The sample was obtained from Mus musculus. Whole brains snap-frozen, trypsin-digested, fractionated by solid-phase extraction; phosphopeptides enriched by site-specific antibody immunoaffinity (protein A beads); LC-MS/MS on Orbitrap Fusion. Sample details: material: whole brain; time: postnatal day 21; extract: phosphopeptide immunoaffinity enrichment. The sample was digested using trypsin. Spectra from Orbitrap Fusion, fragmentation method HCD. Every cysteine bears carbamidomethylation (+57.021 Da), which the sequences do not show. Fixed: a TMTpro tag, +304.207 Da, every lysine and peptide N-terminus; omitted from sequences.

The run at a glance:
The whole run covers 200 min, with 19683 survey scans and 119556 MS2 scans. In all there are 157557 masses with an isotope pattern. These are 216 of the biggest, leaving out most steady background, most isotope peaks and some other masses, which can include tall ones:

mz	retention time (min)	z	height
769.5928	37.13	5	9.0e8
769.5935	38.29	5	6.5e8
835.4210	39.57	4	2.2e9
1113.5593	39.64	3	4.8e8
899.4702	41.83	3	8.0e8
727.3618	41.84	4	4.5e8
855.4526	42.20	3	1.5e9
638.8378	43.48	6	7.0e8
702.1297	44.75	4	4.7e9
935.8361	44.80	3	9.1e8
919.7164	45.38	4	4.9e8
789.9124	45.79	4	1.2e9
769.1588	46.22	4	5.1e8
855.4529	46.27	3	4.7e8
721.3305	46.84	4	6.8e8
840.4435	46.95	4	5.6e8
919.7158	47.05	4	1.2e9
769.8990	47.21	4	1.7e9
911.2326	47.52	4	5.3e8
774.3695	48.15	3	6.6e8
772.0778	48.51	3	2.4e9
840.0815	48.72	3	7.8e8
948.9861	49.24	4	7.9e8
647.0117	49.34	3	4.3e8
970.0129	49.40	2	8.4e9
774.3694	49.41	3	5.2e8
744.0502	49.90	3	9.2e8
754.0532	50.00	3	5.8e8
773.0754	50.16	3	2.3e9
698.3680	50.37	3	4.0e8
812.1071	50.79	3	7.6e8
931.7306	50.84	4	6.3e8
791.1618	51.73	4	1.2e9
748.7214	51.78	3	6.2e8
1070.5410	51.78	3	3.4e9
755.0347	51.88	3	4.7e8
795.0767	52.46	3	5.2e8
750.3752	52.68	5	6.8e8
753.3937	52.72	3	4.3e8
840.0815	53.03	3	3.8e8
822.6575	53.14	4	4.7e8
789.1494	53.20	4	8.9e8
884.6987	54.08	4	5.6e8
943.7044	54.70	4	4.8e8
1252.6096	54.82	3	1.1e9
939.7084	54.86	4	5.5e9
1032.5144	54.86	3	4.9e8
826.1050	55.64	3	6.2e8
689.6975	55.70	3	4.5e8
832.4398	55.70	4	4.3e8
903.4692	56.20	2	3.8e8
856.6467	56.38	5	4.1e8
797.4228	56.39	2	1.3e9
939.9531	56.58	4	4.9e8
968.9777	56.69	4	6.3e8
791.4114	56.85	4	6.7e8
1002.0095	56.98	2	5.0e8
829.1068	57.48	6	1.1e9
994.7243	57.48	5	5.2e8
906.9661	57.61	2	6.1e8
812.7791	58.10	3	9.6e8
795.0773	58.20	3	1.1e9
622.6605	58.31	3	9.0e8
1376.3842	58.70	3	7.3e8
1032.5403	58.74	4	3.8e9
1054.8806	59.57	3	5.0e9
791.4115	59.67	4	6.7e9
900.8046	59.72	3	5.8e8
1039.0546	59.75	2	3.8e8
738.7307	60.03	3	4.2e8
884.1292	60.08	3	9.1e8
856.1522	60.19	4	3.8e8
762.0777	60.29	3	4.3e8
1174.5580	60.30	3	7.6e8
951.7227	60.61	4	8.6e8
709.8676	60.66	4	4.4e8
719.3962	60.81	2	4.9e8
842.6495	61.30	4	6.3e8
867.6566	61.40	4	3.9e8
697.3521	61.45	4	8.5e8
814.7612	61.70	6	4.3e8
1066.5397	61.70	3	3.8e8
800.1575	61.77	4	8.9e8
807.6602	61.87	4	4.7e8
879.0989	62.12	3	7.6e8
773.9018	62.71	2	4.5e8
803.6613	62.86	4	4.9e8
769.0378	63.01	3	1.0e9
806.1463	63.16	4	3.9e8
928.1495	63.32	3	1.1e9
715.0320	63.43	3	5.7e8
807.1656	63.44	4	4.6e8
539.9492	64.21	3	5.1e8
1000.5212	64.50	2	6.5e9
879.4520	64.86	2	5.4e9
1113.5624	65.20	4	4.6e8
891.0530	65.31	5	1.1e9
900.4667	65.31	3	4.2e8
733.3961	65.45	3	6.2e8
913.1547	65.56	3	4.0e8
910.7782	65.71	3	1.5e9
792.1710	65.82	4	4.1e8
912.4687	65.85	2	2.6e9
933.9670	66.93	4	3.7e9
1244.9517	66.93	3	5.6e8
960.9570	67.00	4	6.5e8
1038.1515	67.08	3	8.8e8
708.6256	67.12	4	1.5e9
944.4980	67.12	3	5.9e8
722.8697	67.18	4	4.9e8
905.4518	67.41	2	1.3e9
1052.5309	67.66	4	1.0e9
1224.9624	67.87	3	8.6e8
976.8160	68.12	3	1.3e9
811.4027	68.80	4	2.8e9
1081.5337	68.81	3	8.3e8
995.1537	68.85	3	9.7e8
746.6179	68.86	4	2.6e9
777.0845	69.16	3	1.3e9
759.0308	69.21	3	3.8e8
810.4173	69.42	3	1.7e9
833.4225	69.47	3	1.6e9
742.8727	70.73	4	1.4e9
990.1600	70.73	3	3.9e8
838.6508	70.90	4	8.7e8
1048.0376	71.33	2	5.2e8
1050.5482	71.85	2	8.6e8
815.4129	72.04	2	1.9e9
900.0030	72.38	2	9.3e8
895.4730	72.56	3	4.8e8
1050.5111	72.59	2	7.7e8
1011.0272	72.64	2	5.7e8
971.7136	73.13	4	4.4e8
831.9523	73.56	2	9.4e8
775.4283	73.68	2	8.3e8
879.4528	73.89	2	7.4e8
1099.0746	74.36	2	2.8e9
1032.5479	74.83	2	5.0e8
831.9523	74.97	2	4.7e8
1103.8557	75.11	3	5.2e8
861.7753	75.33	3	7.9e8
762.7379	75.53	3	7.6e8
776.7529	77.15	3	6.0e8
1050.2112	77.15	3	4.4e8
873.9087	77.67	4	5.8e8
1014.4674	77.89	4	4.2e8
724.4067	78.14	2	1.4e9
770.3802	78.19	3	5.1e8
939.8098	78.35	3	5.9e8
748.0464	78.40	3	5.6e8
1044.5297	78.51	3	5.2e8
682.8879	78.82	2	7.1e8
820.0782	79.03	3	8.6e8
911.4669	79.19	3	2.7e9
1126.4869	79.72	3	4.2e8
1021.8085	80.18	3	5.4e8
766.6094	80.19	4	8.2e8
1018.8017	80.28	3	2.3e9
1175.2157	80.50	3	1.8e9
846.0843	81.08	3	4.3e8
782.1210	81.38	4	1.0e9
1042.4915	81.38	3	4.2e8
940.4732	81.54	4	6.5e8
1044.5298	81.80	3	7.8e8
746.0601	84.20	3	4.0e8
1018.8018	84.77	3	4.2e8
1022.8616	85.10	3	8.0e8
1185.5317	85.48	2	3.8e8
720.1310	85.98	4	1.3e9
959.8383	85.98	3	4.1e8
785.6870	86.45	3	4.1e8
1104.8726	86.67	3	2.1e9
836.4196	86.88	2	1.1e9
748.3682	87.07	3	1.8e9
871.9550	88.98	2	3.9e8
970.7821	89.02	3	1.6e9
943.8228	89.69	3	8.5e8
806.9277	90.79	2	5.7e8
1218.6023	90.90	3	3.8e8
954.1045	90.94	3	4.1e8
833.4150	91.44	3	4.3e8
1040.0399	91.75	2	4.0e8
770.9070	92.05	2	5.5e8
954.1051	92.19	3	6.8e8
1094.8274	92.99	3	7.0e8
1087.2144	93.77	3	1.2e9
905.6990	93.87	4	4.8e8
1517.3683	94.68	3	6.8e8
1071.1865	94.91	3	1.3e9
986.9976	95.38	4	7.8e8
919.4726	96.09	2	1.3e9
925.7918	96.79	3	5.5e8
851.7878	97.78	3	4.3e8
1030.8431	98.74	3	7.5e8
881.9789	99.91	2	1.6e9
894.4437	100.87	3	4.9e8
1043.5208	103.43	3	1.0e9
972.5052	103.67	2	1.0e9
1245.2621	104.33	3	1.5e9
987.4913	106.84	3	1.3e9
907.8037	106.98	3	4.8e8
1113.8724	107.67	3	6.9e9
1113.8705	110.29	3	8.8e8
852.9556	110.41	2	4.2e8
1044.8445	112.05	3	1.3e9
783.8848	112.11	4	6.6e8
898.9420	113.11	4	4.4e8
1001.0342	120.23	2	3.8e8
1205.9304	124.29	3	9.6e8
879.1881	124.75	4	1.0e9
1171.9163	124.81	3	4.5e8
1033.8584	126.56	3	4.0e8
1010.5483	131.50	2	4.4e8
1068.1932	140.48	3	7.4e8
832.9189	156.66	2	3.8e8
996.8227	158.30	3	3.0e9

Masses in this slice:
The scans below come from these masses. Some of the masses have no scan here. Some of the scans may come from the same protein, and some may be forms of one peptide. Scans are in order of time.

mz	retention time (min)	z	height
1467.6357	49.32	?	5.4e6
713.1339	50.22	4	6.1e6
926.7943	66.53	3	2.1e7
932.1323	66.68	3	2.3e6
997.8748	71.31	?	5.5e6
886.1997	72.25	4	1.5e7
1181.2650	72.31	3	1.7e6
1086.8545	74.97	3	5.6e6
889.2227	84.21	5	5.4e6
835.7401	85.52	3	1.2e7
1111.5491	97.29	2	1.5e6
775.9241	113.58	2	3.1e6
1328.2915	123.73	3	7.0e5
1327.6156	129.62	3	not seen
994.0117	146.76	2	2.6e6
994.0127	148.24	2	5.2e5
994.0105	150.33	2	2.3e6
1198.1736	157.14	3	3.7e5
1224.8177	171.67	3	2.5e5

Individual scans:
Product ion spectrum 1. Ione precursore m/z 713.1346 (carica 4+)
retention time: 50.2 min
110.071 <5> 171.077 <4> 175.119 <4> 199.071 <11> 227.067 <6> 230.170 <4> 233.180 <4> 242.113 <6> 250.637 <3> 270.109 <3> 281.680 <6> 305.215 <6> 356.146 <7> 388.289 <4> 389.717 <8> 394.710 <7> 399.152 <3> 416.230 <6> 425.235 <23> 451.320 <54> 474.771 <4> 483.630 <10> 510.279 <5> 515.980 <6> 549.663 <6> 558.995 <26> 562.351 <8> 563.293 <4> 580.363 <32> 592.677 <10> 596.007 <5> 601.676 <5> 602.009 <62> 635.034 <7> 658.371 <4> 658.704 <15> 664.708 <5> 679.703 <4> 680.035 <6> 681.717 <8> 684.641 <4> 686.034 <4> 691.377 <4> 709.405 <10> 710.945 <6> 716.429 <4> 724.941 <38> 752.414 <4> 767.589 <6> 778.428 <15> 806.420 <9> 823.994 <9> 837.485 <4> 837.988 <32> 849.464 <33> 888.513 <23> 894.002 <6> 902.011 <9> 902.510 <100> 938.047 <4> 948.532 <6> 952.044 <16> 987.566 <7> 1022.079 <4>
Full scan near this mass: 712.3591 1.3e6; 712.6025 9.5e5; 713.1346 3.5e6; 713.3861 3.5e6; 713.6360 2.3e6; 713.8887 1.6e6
Peak labels: 281.680: y2-H2O++, 305.215: cleaved tag, 356.146: int. EPE, 389.717: y4-H3PO4++, 425.235: y5-H3PO4++, 451.320: y1, 474.771: y6-H3PO4++, 483.630: b7+++, 515.980: b8+++, 558.995: b9+++, 562.351: y2-H2O, 580.363: y2, 602.009: b10+++, 635.034: b11+++, 658.704: b12+++, 709.405: y3, 716.429: b7-NH3++, 724.941: b7++, 778.428: y4-H3PO4, 837.988: b9++, 849.464: y5-H3PO4, 894.002: b10-NH3++, 902.510: b10++, 948.532: y6-H3PO4, 952.044: b11++, 987.566: b12++, 1022.079: b13-H3PO4++
Matches:
1) KRPEVTEPEEVAS(ph)EEK | confident, 99%
Protein: Monocarboxylate transporter 4 (Slc16a3, P57787)

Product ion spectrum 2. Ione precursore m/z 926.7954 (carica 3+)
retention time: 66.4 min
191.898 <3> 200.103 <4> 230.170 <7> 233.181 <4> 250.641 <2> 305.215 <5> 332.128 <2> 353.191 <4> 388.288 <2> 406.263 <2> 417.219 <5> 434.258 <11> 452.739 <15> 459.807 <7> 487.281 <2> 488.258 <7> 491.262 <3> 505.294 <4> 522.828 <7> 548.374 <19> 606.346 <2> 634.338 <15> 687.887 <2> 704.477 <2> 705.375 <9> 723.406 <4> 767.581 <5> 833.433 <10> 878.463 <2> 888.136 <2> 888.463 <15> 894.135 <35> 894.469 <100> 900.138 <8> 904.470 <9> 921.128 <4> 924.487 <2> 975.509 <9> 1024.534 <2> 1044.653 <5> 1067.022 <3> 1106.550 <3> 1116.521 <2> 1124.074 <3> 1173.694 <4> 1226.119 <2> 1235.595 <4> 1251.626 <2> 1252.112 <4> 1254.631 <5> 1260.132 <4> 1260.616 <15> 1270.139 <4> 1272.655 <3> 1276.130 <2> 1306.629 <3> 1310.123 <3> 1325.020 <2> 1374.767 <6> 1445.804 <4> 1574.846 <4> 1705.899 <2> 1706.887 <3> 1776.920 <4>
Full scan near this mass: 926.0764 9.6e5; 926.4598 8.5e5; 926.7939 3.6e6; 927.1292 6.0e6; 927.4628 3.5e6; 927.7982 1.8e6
Peak labels: 200.103: int. AQ, 305.215: cleaved tag, 332.128: int. AME, 406.263: a1, 434.258: b1, 459.807: y5++, 487.281: b2-H2O, 505.294: b2, 522.828: y7-H3PO4++, 548.374: y2, 606.346: a3, 634.338: b3, 687.887: y10-H3PO4++, 704.477: y3, 705.375: b4, 723.406: y11-H3PO4++, 833.433: b5, 894.135: precursor-H3PO4+++, 894.469: precursor-H3PO4+++ isotope, 904.470: b6, 924.487: y15-H3PO4++, 975.509: b7, 1044.653: y7-H3PO4, 1067.022: b18-H3PO4++, 1106.550: b8, 1124.074: y19-H3PO4++, 1173.694: y8-H3PO4, 1235.595: b9, 1306.629: b10, 1374.767: y10-H3PO4, 1445.804: y11-H3PO4, 1574.846: y12-H3PO4, 1705.899: y13-H3PO4, 1776.920: y14-H3PO4
Matches:
1) EAEAQAAMEANSEGS(ph)LTRPK | probable, 95%
Protein: Complexin-1 (Cplx1, P63040)

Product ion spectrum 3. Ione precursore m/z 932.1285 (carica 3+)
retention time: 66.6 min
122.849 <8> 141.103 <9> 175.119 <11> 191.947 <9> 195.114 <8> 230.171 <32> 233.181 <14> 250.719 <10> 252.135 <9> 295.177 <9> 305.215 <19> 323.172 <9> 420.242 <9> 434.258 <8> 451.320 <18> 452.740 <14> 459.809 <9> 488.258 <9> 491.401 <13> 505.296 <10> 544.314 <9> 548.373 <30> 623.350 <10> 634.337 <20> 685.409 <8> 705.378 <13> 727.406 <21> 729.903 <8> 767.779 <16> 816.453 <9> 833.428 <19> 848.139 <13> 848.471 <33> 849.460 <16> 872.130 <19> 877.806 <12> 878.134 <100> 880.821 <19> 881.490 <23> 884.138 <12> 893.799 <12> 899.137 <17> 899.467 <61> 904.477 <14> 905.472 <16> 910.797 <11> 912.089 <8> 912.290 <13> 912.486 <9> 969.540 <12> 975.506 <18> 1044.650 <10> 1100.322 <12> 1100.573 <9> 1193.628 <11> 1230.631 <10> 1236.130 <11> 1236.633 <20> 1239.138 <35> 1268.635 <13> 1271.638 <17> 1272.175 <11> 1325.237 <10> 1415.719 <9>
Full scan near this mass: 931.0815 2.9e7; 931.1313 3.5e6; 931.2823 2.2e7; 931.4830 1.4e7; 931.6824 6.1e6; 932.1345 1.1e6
Compared with scan 2, the neutral mass is about 16.00 Da heavier. The peaks in common include that scan's b2, b3, b4, b5, b6, b7, y2 and y5++.
Peak labels: 305.215: cleaved tag, 434.258: b1, 451.320: y1, 459.809: y5++, 505.296: b2, 548.373: y2, 634.337: b3, 705.378: b4, 833.428: b5, 899.467: precursor-H3PO4+++, 904.477: b6, 910.797: precursor-CH4SO+++, 975.506: b7, 1044.650: y7-H3PO4
Matches:
1) EAEAQAAM(ox)EANSEGS(ph)LTRPK | likely, 80%
2) EAEAQAAM(ox)EANS(ph)EGSLTRPK | unlikely, 10%
3) EAEAQAAM(ox)EANSEGSLT(ph)RPK | unlikely, 5%
The doubt is over which residue is modified.
Protein: Complexin-1 (Cplx1, P63040)

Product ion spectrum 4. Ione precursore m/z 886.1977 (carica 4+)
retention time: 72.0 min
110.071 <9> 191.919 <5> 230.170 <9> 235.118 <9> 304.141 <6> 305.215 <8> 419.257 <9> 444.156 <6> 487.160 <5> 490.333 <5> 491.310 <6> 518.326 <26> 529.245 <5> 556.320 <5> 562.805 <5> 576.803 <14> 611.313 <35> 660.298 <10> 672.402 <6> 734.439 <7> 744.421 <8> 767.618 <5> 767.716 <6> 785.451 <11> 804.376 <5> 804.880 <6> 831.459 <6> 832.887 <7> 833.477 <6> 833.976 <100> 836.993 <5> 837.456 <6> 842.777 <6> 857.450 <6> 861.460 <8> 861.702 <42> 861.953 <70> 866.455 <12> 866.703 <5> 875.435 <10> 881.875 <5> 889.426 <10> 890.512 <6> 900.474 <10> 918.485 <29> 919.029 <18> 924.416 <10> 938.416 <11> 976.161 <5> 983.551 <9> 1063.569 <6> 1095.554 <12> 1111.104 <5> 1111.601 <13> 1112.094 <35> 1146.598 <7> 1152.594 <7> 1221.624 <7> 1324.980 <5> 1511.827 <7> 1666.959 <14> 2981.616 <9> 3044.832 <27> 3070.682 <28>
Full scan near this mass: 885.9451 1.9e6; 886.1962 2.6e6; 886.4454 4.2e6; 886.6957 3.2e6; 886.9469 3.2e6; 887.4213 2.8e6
Peak labels: 110.071: imm H, 235.118: int. PH, 305.215: cleaved tag, 419.257: b1, 444.156: int. PCEG, 490.333: a2, 491.310: y2-NH3, 518.326: b2, 556.320: y13+++, 576.803: b8++, 611.313: b9-H3PO4++, 660.298: b9++, 672.402: y10++, 734.439: y4, 744.421: b4, 785.451: y12++, 804.376: b12-H3PO4++, 804.880: b12-H3PO4++ isotope, 831.459: b5, 832.887: b13-H3PO4++, 833.976: y13++, 861.702: precursor-H3PO4++++, 861.953: precursor-H3PO4++++ isotope, 875.435: y21+++, 881.875: b13++, 889.426: b14-H3PO4++, 890.512: y14++, 900.474: b6-H2O, 918.485: b6, 919.029: y15++, 938.416: b14++, 983.551: y16++, 1063.569: y17++, 1112.094: y18++, 1146.598: y19-H3PO4++, 1152.594: b8, 1221.624: b9-H3PO4, 1666.959: y13
Matches:
1) NVPESSPHS(ph)PCEGLPPEAALTPRPEGK | confident, 99%
Protein: Zinc finger SWIM domain-containing protein 8 (Zswim8, Q3UHH1)

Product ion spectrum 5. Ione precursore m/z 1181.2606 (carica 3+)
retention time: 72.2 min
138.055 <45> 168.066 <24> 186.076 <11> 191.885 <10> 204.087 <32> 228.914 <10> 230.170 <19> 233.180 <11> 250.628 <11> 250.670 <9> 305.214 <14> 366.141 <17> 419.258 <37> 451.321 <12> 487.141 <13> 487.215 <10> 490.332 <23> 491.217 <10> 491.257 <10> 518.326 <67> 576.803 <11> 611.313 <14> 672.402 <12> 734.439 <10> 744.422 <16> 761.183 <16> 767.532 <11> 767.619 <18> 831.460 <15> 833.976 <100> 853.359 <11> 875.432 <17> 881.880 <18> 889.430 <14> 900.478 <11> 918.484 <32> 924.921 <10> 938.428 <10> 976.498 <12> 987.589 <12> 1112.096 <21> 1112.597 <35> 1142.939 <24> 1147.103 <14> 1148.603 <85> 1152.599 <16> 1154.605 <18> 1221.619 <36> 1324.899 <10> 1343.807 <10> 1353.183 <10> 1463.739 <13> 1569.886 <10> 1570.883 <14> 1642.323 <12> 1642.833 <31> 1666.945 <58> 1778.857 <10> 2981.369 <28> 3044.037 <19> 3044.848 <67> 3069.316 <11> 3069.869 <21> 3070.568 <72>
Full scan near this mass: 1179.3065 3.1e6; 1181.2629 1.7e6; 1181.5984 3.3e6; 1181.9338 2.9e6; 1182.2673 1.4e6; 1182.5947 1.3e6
Same neutral mass as scan 4, at another charge and at about the same time. Shared peaks include that scan's b8++, b13++, b14++, y4, y10++, y13, y13++ and y18++.
Peak labels: 305.214: cleaved tag, 419.258: b1, 451.321: y1, 490.332: a2, 518.326: b2, 576.803: b8++, 611.313: b9-H3PO4++, 672.402: y10++, 734.439: y4, 744.422: b4, 831.460: b5, 833.976: y13++, 853.359: b12++, 881.880: b13++, 889.430: b14-H3PO4++, 900.478: b6-H2O, 918.484: b6, 938.428: b14++, 987.589: y6, 1112.096: y18++, 1112.597: y18++ isotope, 1148.603: precursor-H3PO4+++, 1152.599: b8, 1221.619: b9-H3PO4, 1343.807: y10, 1463.739: y25-H3PO4++, 1569.886: y12, 1570.883: y12 isotope, 1666.945: y13
Matches:
1) NVPESSPHS(ph)PCEGLPPEAALTPRPEGK | confident, 99%
Protein: Zinc finger SWIM domain-containing protein 8 (Zswim8, Q3UHH1)

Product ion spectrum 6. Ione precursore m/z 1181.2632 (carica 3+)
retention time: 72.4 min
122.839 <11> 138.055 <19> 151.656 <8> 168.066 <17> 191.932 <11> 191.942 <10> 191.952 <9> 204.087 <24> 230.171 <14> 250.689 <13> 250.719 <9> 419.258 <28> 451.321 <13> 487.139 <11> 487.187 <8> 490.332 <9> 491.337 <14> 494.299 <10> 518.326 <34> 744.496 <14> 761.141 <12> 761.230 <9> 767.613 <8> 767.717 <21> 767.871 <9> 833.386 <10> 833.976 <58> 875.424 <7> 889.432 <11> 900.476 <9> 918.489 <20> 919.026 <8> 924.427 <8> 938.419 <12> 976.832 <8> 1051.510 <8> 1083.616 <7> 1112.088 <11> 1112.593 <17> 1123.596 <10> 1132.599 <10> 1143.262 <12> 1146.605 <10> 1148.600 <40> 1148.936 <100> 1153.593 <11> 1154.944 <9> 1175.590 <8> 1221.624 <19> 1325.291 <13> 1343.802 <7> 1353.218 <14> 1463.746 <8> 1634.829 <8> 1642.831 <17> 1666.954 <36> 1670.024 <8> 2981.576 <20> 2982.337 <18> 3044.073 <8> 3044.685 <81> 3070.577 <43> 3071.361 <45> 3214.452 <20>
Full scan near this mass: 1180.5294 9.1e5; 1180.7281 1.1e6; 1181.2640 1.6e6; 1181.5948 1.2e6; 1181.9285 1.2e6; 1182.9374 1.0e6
Same neutral mass as scan 4, at another charge and at about the same time. The peaks in common include that scan's b1, b2, b6, b14++, y13, y13++, y15++ and y18++.
Peak labels: 419.258: b1, 451.321: y1, 490.332: a2, 494.299: y6++, 518.326: b2, 833.976: y13++, 889.432: b14-H3PO4++, 900.476: b6-H2O, 918.489: b6, 919.026: y15++, 938.419: b14++, 1112.088: y18++, 1112.593: y18++ isotope, 1146.605: y19-H3PO4++, 1148.600: precursor-H3PO4+++, 1148.936: precursor-H3PO4+++ isotope, 1175.590: precursor-NH3+++, 1221.624: b9-H3PO4, 1343.802: y10, 1463.746: y25-H3PO4++, 1666.954: y13
Matches:
1) NVPESSPHS(ph)PCEGLPPEAALTPRPEGK | probable, 90%
Protein: Zinc finger SWIM domain-containing protein 8 (Zswim8, Q3UHH1)

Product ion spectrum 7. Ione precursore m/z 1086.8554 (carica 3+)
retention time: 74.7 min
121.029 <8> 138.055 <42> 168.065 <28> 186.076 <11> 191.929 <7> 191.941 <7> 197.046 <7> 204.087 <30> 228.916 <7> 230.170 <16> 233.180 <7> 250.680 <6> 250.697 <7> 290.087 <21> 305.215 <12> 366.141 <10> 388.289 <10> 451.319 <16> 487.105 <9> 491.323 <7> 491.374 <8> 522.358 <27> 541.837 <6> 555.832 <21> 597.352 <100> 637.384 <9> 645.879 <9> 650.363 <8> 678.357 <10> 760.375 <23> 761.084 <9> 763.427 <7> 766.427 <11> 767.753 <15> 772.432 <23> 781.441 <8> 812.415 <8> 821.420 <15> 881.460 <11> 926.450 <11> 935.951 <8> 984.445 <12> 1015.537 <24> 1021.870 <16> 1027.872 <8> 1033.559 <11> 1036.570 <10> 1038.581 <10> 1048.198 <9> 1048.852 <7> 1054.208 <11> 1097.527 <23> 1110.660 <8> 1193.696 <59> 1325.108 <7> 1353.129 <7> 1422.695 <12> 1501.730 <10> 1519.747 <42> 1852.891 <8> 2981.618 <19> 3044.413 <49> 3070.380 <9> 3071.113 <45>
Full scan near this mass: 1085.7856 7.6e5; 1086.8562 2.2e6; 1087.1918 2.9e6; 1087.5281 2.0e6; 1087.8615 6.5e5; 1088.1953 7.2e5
Peak labels: 305.215: cleaved tag, 451.319: y1, 522.358: y2, 555.832: b5++, 597.352: b6-H3PO4++, 637.384: y3, 645.879: b7-H3PO4++, 650.363: a4, 678.357: b4, 760.375: y11++, 766.427: y4, 821.420: b10-H3PO4++, 881.460: y5, 984.445: y15++, 1097.527: y7, 1110.660: b5, 1193.696: b6-H3PO4, 1422.695: y10, 1501.730: y11-H2O, 1519.747: y11
Matches:
1) GCGVKT(ph)PPSS(ph)PPEVSEDEDAK | likely, 80%
2) GCGVKT(ph)PPS(ph)SPPEVSEDEDAK | unlikely, 20%
The doubt is over which residue is modified.
Protein: RNA-binding motif protein, X-linked 2 (Rbmx2, Q8R0F5)

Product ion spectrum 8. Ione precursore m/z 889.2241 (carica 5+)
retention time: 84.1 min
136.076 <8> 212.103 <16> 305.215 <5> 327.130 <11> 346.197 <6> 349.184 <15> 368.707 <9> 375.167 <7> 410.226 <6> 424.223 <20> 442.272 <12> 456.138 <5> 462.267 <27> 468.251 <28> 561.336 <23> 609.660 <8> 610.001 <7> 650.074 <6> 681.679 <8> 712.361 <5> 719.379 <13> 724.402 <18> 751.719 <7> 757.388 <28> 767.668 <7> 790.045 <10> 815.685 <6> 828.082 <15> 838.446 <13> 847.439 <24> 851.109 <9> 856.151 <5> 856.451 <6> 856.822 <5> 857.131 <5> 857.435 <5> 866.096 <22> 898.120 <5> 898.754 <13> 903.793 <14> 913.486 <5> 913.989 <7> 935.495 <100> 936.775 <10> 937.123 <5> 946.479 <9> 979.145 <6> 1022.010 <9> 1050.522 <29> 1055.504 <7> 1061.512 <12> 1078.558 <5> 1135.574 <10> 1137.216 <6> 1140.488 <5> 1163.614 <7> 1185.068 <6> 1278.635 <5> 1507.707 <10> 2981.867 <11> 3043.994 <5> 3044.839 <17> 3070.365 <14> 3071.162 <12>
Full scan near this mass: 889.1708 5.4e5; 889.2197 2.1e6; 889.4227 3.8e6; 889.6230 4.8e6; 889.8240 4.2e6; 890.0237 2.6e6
Peak labels: 136.076: imm Y, 212.103: int. NP, 305.215: cleaved tag, 327.130: int. NPD, 349.184: y3, 375.167: int. PNY, 424.223: b5++, 442.272: b1, 462.267: y4, 468.251: y8++, 561.336: y5, 719.379: b4, 724.402: y6, 790.045: b15+++, 838.446: y7, 847.439: b5, 898.754: b18+++, 935.495: y8, 1022.010: b13-H3PO4++, 1050.522: y9, 1078.558: b14-H3PO4++, 1135.574: b15-H3PO4++, 1163.614: y10, 1278.635: y11, 1507.707: y14
Matches:
1) HGGYQPS(ph)DEHKTDLNPDNLQGGDDLDPNYVLSSR | probable, 85%
2) HGGYQPSDEHKT(ph)DLNPDNLQGGDDLDPNYVLSSR | unlikely, 15%
The doubt is over which residue is modified.
Protein: Creatine kinase B-type (Ckb, Q04447)

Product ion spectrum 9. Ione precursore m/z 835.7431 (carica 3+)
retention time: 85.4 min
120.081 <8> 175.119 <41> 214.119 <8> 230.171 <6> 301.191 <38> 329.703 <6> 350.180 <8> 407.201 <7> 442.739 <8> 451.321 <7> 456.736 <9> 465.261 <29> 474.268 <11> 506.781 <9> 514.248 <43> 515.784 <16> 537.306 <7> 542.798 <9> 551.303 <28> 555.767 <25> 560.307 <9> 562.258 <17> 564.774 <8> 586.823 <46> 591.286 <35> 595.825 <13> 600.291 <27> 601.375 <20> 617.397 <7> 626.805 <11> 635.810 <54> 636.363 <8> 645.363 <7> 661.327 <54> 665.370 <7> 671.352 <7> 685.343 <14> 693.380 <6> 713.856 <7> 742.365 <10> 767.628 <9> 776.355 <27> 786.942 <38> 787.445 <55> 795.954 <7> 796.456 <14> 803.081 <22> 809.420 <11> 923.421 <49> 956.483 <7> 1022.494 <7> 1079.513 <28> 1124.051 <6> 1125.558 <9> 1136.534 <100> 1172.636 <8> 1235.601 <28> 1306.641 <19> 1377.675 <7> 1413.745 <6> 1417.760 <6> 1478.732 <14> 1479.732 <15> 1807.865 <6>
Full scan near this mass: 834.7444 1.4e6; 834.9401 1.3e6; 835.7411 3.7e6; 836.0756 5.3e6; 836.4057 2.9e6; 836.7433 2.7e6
Peak labels: 120.081: imm F, 175.119: y1, 214.119: int. GGV, 301.191: b3-H3PO4++, 329.703: b4-H3PO4++, 350.180: b3++, 407.201: b5++, 456.736: b6++, 465.261: b7-H3PO4++, 514.248: b7++, 515.784: b8-H3PO4++, 551.303: b9-H3PO4++, 555.767: b8-H2O++, 562.258: y5, 564.774: b8++, 586.823: b10-H3PO4++, 591.286: b9-H2O++, 600.291: b9++, 601.375: b3-H3PO4, 626.805: b10-H2O++, 635.810: b10++, 661.327: y6, 671.352: a3, 685.343: b11++, 693.380: b13-H3PO4++, 713.856: b12++, 742.365: b13++, 776.355: y7, 803.081: precursor-H3PO4+++, 923.421: y8, 1022.494: y9, 1079.513: y10, 1136.534: y11, 1172.636: b10-H3PO4, 1235.601: y12, 1306.641: y13, 1377.675: y14, 1478.732: y15, 1479.732: y15 isotope
Matches:
1) RGT(ph)GGVDTAAVGGVFDVSNADR | confident, 99%
Protein: Creatine kinase B-type (Ckb, Q04447)

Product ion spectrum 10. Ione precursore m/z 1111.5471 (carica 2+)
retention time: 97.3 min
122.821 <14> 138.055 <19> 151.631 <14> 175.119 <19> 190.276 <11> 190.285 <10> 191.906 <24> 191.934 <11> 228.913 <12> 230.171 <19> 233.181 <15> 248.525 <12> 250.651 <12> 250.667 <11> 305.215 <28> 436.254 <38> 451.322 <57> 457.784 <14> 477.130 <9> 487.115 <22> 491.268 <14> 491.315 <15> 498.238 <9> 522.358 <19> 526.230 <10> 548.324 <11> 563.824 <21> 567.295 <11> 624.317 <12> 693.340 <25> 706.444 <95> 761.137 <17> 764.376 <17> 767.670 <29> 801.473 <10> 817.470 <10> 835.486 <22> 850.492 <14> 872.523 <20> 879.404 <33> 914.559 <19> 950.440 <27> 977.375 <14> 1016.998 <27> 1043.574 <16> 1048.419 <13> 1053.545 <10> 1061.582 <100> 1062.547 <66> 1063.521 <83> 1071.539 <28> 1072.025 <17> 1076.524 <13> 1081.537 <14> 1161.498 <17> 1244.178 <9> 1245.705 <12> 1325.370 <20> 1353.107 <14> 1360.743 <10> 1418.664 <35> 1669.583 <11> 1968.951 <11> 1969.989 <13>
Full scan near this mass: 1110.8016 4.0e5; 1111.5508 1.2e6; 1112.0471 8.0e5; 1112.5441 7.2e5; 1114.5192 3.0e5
Peak labels: 305.215: cleaved tag, 436.254: b1, 451.322: y1, 522.358: y2, 567.295: b2, 624.317: b3, 693.340: b4-H3PO4, 706.444: y4, 764.376: b5-H3PO4, 817.470: y5-H2O, 835.486: y5, 879.404: b6-H3PO4, 950.440: b7-H3PO4, 977.375: b6, 1043.574: y7-H2O, 1048.419: b7, 1061.582: y7, 1062.547: precursor-H3PO4++, 1063.521: b8-H3PO4, 1161.498: b8, 1245.705: y9, 1360.743: y10, 1418.664: b11-H3PO4
Matches:
1) MMGS(ph)ADALPEEPSAK | confident, 99%
Protein: Ubiquitin carboxyl-terminal hydrolase 14 (Usp14, Q9JMA1)

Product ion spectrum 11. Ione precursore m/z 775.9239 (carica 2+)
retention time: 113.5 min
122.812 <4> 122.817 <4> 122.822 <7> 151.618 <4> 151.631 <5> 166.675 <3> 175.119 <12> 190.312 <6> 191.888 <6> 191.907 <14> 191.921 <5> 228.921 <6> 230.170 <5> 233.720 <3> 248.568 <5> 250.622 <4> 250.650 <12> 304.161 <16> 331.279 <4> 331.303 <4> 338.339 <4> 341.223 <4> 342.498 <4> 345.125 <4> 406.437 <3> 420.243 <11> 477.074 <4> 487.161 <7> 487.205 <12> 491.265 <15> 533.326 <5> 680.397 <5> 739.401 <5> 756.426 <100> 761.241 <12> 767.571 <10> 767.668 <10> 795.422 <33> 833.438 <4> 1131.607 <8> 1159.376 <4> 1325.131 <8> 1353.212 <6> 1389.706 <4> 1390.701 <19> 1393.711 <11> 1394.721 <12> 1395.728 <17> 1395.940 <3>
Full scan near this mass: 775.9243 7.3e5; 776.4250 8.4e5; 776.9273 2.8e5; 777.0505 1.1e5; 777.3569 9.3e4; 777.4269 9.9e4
Peak labels: 175.119: y1, 304.161: y2, 420.243: b1, 533.326: b2, 680.397: b3, 739.401: y6-NH3, 756.426: y6, 795.422: b4, 1131.607: y9
Matches:
1) DLFDPIIEER | probable, 90%
Protein: Creatine kinase B-type (Ckb, Q04447)

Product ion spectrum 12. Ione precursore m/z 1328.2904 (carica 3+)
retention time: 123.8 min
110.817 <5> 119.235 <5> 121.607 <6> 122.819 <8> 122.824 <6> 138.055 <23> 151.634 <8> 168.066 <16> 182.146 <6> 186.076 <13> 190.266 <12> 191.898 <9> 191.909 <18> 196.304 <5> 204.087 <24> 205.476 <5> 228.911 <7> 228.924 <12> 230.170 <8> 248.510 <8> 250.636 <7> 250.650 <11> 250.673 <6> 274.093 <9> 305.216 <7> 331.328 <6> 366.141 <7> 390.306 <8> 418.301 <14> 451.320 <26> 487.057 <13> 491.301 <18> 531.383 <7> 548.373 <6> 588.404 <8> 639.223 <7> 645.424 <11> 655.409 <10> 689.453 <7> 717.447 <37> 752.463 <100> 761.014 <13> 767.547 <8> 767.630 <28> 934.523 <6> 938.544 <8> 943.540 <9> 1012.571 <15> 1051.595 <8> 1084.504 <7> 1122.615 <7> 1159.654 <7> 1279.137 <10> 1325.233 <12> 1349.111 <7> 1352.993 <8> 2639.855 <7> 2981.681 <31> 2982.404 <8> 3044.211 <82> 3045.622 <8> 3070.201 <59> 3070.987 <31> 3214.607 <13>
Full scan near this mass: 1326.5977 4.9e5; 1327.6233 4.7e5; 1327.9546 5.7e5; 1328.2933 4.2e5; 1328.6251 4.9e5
Peak labels: 305.216: cleaved tag, 390.306: a1, 418.301: b1, 451.320: y1, 531.383: b2, 588.404: b3, 655.409: y3, 689.453: a4, 717.447: b4, 752.463: y4, 943.540: b6, 1012.571: b7-H3PO4, 1051.595: y7, 1122.615: y8
Matches:
1) LLGEPES(ph)PGTEGDASNGGCDTTTDLANGQPGFK isolated at M+2 | possible, 50%
2) LLGEPES(ph)PGTEGDASN(deam)GGCDTTTDLANGQPGFK isolated at M+1 | unlikely, 35%
3) another sequence or form | unlikely, 15%
Deamidation and a 13C precursor both add about 1 Da.
Protein: Alpha-1B adrenergic receptor (Adra1b, P97717)

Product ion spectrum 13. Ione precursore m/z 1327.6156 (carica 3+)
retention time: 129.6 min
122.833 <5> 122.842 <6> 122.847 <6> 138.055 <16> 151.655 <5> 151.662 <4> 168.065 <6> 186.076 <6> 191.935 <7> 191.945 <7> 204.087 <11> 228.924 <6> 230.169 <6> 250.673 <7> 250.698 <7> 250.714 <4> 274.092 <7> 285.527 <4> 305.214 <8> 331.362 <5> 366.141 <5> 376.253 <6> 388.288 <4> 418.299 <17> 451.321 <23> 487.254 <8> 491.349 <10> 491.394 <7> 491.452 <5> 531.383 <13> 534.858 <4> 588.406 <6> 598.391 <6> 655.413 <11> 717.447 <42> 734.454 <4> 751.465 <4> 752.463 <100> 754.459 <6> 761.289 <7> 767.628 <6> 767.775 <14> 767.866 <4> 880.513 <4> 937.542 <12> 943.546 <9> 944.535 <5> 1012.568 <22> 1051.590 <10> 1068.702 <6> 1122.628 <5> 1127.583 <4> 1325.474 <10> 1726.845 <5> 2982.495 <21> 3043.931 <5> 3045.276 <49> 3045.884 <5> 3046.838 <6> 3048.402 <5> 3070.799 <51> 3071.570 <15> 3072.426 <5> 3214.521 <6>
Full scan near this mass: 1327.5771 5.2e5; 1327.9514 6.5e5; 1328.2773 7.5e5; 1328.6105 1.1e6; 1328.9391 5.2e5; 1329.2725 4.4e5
Peak labels: 305.214: cleaved tag, 418.299: b1, 451.321: y1, 531.383: b2, 588.406: b3, 598.391: y2, 655.413: y3, 717.447: b4, 734.454: y4-H2O, 752.463: y4, 880.513: y5, 937.542: y6, 943.546: b6, 1012.568: b7-H3PO4, 1051.590: y7, 1122.628: y8, 1726.845: b15-H3PO4
Matches:
1) LLGEPES(ph)PGTEGDASNGGCDTTTDLANGQPGFK | likely, 80%
2) another sequence or form | unlikely, 20%
Protein: Alpha-1B adrenergic receptor (Adra1b, P97717), if the peptide is right

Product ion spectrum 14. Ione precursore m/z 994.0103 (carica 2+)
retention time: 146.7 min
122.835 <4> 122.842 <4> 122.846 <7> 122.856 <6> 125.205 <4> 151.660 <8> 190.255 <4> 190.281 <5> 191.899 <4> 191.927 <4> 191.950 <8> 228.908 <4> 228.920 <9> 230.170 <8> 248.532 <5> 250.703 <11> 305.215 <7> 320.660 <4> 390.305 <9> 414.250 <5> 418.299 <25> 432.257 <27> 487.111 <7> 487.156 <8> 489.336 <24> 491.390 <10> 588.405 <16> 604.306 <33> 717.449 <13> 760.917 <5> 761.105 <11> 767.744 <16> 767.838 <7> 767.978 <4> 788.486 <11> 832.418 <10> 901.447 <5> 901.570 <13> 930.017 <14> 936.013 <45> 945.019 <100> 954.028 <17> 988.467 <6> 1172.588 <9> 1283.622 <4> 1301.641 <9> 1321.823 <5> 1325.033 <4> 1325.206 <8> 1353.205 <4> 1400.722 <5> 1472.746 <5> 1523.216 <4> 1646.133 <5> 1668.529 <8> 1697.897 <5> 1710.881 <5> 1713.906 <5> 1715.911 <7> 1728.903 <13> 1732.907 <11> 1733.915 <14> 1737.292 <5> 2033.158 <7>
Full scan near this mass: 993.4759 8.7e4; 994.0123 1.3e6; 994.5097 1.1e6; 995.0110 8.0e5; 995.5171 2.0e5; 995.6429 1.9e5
Peak labels: 305.215: cleaved tag, 390.305: a1, 414.250: y4-H2O, 418.299: b1, 432.257: y4, 489.336: b2, 588.405: b3, 604.306: y6, 717.449: b4, 788.486: b5, 832.418: y8, 901.447: y9-H3PO4, 901.570: b6, 945.019: precursor-H3PO4++, 988.467: y10-H3PO4, 1172.588: y12-H3PO4, 1301.641: y13-H3PO4
Matches:
1) LAVEALSS(ph)LDGDLSGR | probable, 85%
2) LAVEALS(ph)SLDGDLSGR | unlikely, 10%
The doubt is over which residue is modified.
Protein: Creatine kinase B-type (Ckb, Q04447)

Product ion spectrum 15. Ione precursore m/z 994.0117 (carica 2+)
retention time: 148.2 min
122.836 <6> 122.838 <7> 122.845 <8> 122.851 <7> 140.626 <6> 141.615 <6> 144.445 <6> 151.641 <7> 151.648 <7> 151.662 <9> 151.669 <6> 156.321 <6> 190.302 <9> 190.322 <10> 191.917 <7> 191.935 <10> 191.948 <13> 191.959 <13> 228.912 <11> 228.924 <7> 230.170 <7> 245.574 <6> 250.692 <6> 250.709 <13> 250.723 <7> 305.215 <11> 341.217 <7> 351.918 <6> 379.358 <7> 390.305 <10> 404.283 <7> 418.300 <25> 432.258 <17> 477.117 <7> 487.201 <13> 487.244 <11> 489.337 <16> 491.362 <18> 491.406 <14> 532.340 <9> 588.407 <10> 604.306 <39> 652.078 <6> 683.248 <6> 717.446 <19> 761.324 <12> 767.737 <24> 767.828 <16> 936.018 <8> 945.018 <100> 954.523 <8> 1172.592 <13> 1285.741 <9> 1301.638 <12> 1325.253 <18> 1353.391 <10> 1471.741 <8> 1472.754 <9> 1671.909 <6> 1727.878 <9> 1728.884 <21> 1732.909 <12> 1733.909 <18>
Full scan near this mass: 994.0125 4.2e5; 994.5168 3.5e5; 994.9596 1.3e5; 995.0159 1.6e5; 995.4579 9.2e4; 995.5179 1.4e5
Same precursor as scan 14, but 2 min later. A modification may sit on another residue here, which would move the fragments between the two sites. The peaks in common include scan 14's b1, b2, b3, b4, y4 and y6.
Peak labels: 305.215: cleaved tag, 390.305: a1, 418.300: b1, 432.258: y4, 489.337: b2, 588.407: b3, 604.306: y6, 717.446: b4, 945.018: precursor-H3PO4++, 1172.592: y12-H3PO4, 1285.741: b10-H3PO4, 1301.638: y13-H3PO4, 1471.741: y15-H3PO4, 1472.754: y15-H3PO4 isotope
Matches:
1) LAVEALS(ph)SLDGDLSGR | possible, 55%
2) LAVEALSS(ph)LDGDLSGR | unlikely, 30%
The doubt is over which residue is modified.
Protein: Creatine kinase B-type (Ckb, Q04447)

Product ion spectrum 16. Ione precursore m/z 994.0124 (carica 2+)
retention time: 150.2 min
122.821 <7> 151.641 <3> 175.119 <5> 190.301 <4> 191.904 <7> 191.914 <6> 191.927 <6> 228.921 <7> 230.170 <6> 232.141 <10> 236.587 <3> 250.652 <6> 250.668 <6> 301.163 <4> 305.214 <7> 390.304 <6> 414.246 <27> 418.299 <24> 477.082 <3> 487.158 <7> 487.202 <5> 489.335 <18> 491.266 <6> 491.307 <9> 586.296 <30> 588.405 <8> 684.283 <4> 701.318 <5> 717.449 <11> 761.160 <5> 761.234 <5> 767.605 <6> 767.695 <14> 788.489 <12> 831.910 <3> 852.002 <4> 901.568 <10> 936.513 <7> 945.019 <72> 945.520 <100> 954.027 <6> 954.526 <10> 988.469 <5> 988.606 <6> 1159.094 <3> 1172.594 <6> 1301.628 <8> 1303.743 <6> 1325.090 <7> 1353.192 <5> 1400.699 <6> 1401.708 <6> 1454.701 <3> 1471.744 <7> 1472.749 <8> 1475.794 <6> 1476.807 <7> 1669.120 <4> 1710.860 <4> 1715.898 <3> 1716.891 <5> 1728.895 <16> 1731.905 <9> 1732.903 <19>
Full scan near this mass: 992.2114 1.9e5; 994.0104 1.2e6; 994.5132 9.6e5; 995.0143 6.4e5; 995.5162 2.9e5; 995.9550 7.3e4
The same precursor as scan 14, but 4 min later. A modification may sit on another residue here, which would move the fragments between the two sites. Shared peaks include scan 14's b1, b2, b3, b4, b5 and b6.
Peak labels: 175.119: y1, 232.141: y2, 301.163: y3-H3PO4, 305.214: cleaved tag, 390.304: a1, 414.246: y4-H3PO4, 418.299: b1, 489.335: b2, 586.296: y6-H3PO4, 588.405: b3, 701.318: y7-H3PO4, 717.449: b4, 788.489: b5, 901.568: b6, 945.019: precursor-H3PO4++, 945.520: precursor-H3PO4++ isotope, 988.469: y10-H3PO4, 988.606: b7, 1172.594: y12-H3PO4, 1301.628: y13-H3PO4, 1303.743: b10, 1400.699: y14-H3PO4, 1401.708: y14-H3PO4 isotope, 1471.744: y15-H3PO4, 1472.749: y15-H3PO4 isotope, 1475.794: b12, 1476.807: b12 isotope
Matches:
1) LAVEALSSLDGDLS(ph)GR | confident, 99%
Protein: Creatine kinase B-type (Ckb, Q04447)

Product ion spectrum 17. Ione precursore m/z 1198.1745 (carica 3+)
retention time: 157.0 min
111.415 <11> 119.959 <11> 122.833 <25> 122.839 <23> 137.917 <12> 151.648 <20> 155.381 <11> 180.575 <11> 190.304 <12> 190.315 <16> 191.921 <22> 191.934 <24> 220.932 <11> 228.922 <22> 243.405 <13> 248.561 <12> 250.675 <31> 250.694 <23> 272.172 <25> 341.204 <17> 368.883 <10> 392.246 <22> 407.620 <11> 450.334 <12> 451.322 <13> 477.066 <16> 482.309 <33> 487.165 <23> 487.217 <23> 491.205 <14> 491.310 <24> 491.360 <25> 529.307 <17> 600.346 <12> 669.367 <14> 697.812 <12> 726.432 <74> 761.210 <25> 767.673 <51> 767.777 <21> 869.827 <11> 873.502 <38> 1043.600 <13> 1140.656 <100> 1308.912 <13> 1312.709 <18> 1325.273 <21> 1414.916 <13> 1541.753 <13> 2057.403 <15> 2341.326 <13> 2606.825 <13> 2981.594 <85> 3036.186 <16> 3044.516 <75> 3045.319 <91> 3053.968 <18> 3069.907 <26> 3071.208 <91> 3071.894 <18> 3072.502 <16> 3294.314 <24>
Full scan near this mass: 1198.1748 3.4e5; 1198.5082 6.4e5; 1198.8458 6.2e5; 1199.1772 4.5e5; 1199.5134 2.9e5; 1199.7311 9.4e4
Peak labels: 272.172: y2, 392.246: b1, 482.309: y4, 529.307: b2, 600.346: b3, 669.367: b4-H3PO4, 726.432: y6, 873.502: y7, 1043.600: y9, 1140.656: y10, 1312.709: y12, 1541.753: y15
Matches:
1) SHAS(ph)SES(ph)EVDDEGPCGGDGDPGLFPFPLPR | possible, 40%
2) SHAS(ph)S(ph)ESEVDDEGPCGGDGDPGLFPFPLPR | unlikely, 25%
3) SHASS(ph)ES(ph)EVDDEGPCGGDGDPGLFPFPLPR | unlikely, 20%
The doubt is over which residue is modified.
Protein: Atxn7l2 protein (Atxn7l2, Q5HZJ2)

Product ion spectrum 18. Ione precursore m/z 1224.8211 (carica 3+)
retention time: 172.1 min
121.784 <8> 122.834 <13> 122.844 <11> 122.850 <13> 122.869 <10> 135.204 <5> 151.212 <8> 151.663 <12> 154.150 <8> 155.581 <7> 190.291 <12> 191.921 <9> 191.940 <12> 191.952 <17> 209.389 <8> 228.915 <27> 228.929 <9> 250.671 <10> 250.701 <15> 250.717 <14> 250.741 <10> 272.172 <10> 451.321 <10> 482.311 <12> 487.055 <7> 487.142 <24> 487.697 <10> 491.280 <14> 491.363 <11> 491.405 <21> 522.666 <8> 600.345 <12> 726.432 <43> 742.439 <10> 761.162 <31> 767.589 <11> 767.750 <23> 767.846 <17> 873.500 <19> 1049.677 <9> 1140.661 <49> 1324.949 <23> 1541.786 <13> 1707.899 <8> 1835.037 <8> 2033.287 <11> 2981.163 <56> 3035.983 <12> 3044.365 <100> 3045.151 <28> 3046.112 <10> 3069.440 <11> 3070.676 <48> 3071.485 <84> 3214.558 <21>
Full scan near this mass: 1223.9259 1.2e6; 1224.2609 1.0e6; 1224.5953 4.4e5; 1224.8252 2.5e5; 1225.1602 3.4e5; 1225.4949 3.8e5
Peak labels: 272.172: y2, 482.311: y4, 600.345: b3, 726.432: y6, 873.500: y7, 1140.661: y10, 1541.786: y15
Matches:
1) SHAS(ph)S(ph)ES(ph)EVDDEGPCGGDGDPGLFPFPLPR | possible, 45%
2) another sequence or form | possible, 55%
Protein: Atxn7l2 protein (Atxn7l2, Q5HZJ2), if the peptide is right

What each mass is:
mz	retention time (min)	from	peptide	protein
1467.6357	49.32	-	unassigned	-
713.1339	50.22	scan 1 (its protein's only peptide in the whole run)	KRPEVTEPEEVAS(ph)EEK	Slc16a3 (rests on one peptide)
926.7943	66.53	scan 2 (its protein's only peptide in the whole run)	EAEAQAAMEANSEGS(ph)LTRPK	Cplx1 (rests on one peptide)
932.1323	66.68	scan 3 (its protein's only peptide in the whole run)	EAEAQAAM(ox)EANSEGS(ph)LTRPK (site uncertain)	Cplx1 (rests on one peptide)
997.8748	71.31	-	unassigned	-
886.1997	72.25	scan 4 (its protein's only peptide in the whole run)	NVPESSPHS(ph)PCEGLPPEAALTPRPEGK	Zswim8 (rests on one peptide)
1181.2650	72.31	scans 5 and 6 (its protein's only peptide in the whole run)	NVPESSPHS(ph)PCEGLPPEAALTPRPEGK	Zswim8 (rests on one peptide)
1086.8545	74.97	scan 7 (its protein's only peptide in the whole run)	GCGVKT(ph)PPSS(ph)PPEVSEDEDAK (site uncertain)	Rbmx2 (rests on one peptide)
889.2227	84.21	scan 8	HGGYQPS(ph)DEHKTDLNPDNLQGGDDLDPNYVLSSR (site uncertain)	Ckb
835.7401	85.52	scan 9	RGT(ph)GGVDTAAVGGVFDVSNADR	Ckb
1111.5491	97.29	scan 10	MMGS(ph)ADALPEEPSAK	Usp14
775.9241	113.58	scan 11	DLFDPIIEER	Ckb
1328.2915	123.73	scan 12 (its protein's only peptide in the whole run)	LLGEPES(ph)PGTEGDASNGGCDTTTDLANGQPGFK isolated at M+2 (uncertain)	Adra1b (rests on one peptide)
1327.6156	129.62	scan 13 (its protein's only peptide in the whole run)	LLGEPES(ph)PGTEGDASNGGCDTTTDLANGQPGFK (uncertain)	Adra1b, if the peptide is right (rests on one peptide)
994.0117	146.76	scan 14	LAVEALSS(ph)LDGDLSGR (site uncertain)	Ckb
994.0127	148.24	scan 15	LAVEALS(ph)SLDGDLSGR (site uncertain)	Ckb
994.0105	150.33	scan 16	LAVEALSSLDGDLS(ph)GR	Ckb
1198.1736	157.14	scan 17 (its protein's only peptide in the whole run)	SHAS(ph)SES(ph)EVDDEGPCGGDGDPGLFPFPLPR (site uncertain)	Atxn7l2 (rests on one peptide)
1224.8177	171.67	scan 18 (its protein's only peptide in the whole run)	SHAS(ph)S(ph)ES(ph)EVDDEGPCGGDGDPGLFPFPLPR (only a guess)	Atxn7l2, if the peptide is right (rests on one peptide)

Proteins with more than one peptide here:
- Scans 8, 9, 11, 14, 15 and 16: 4 peptides of Creatine kinase B-type (Ckb, Q04447). These scans cover residues 87-130, 157-172 and 320-341 of its 381 residues.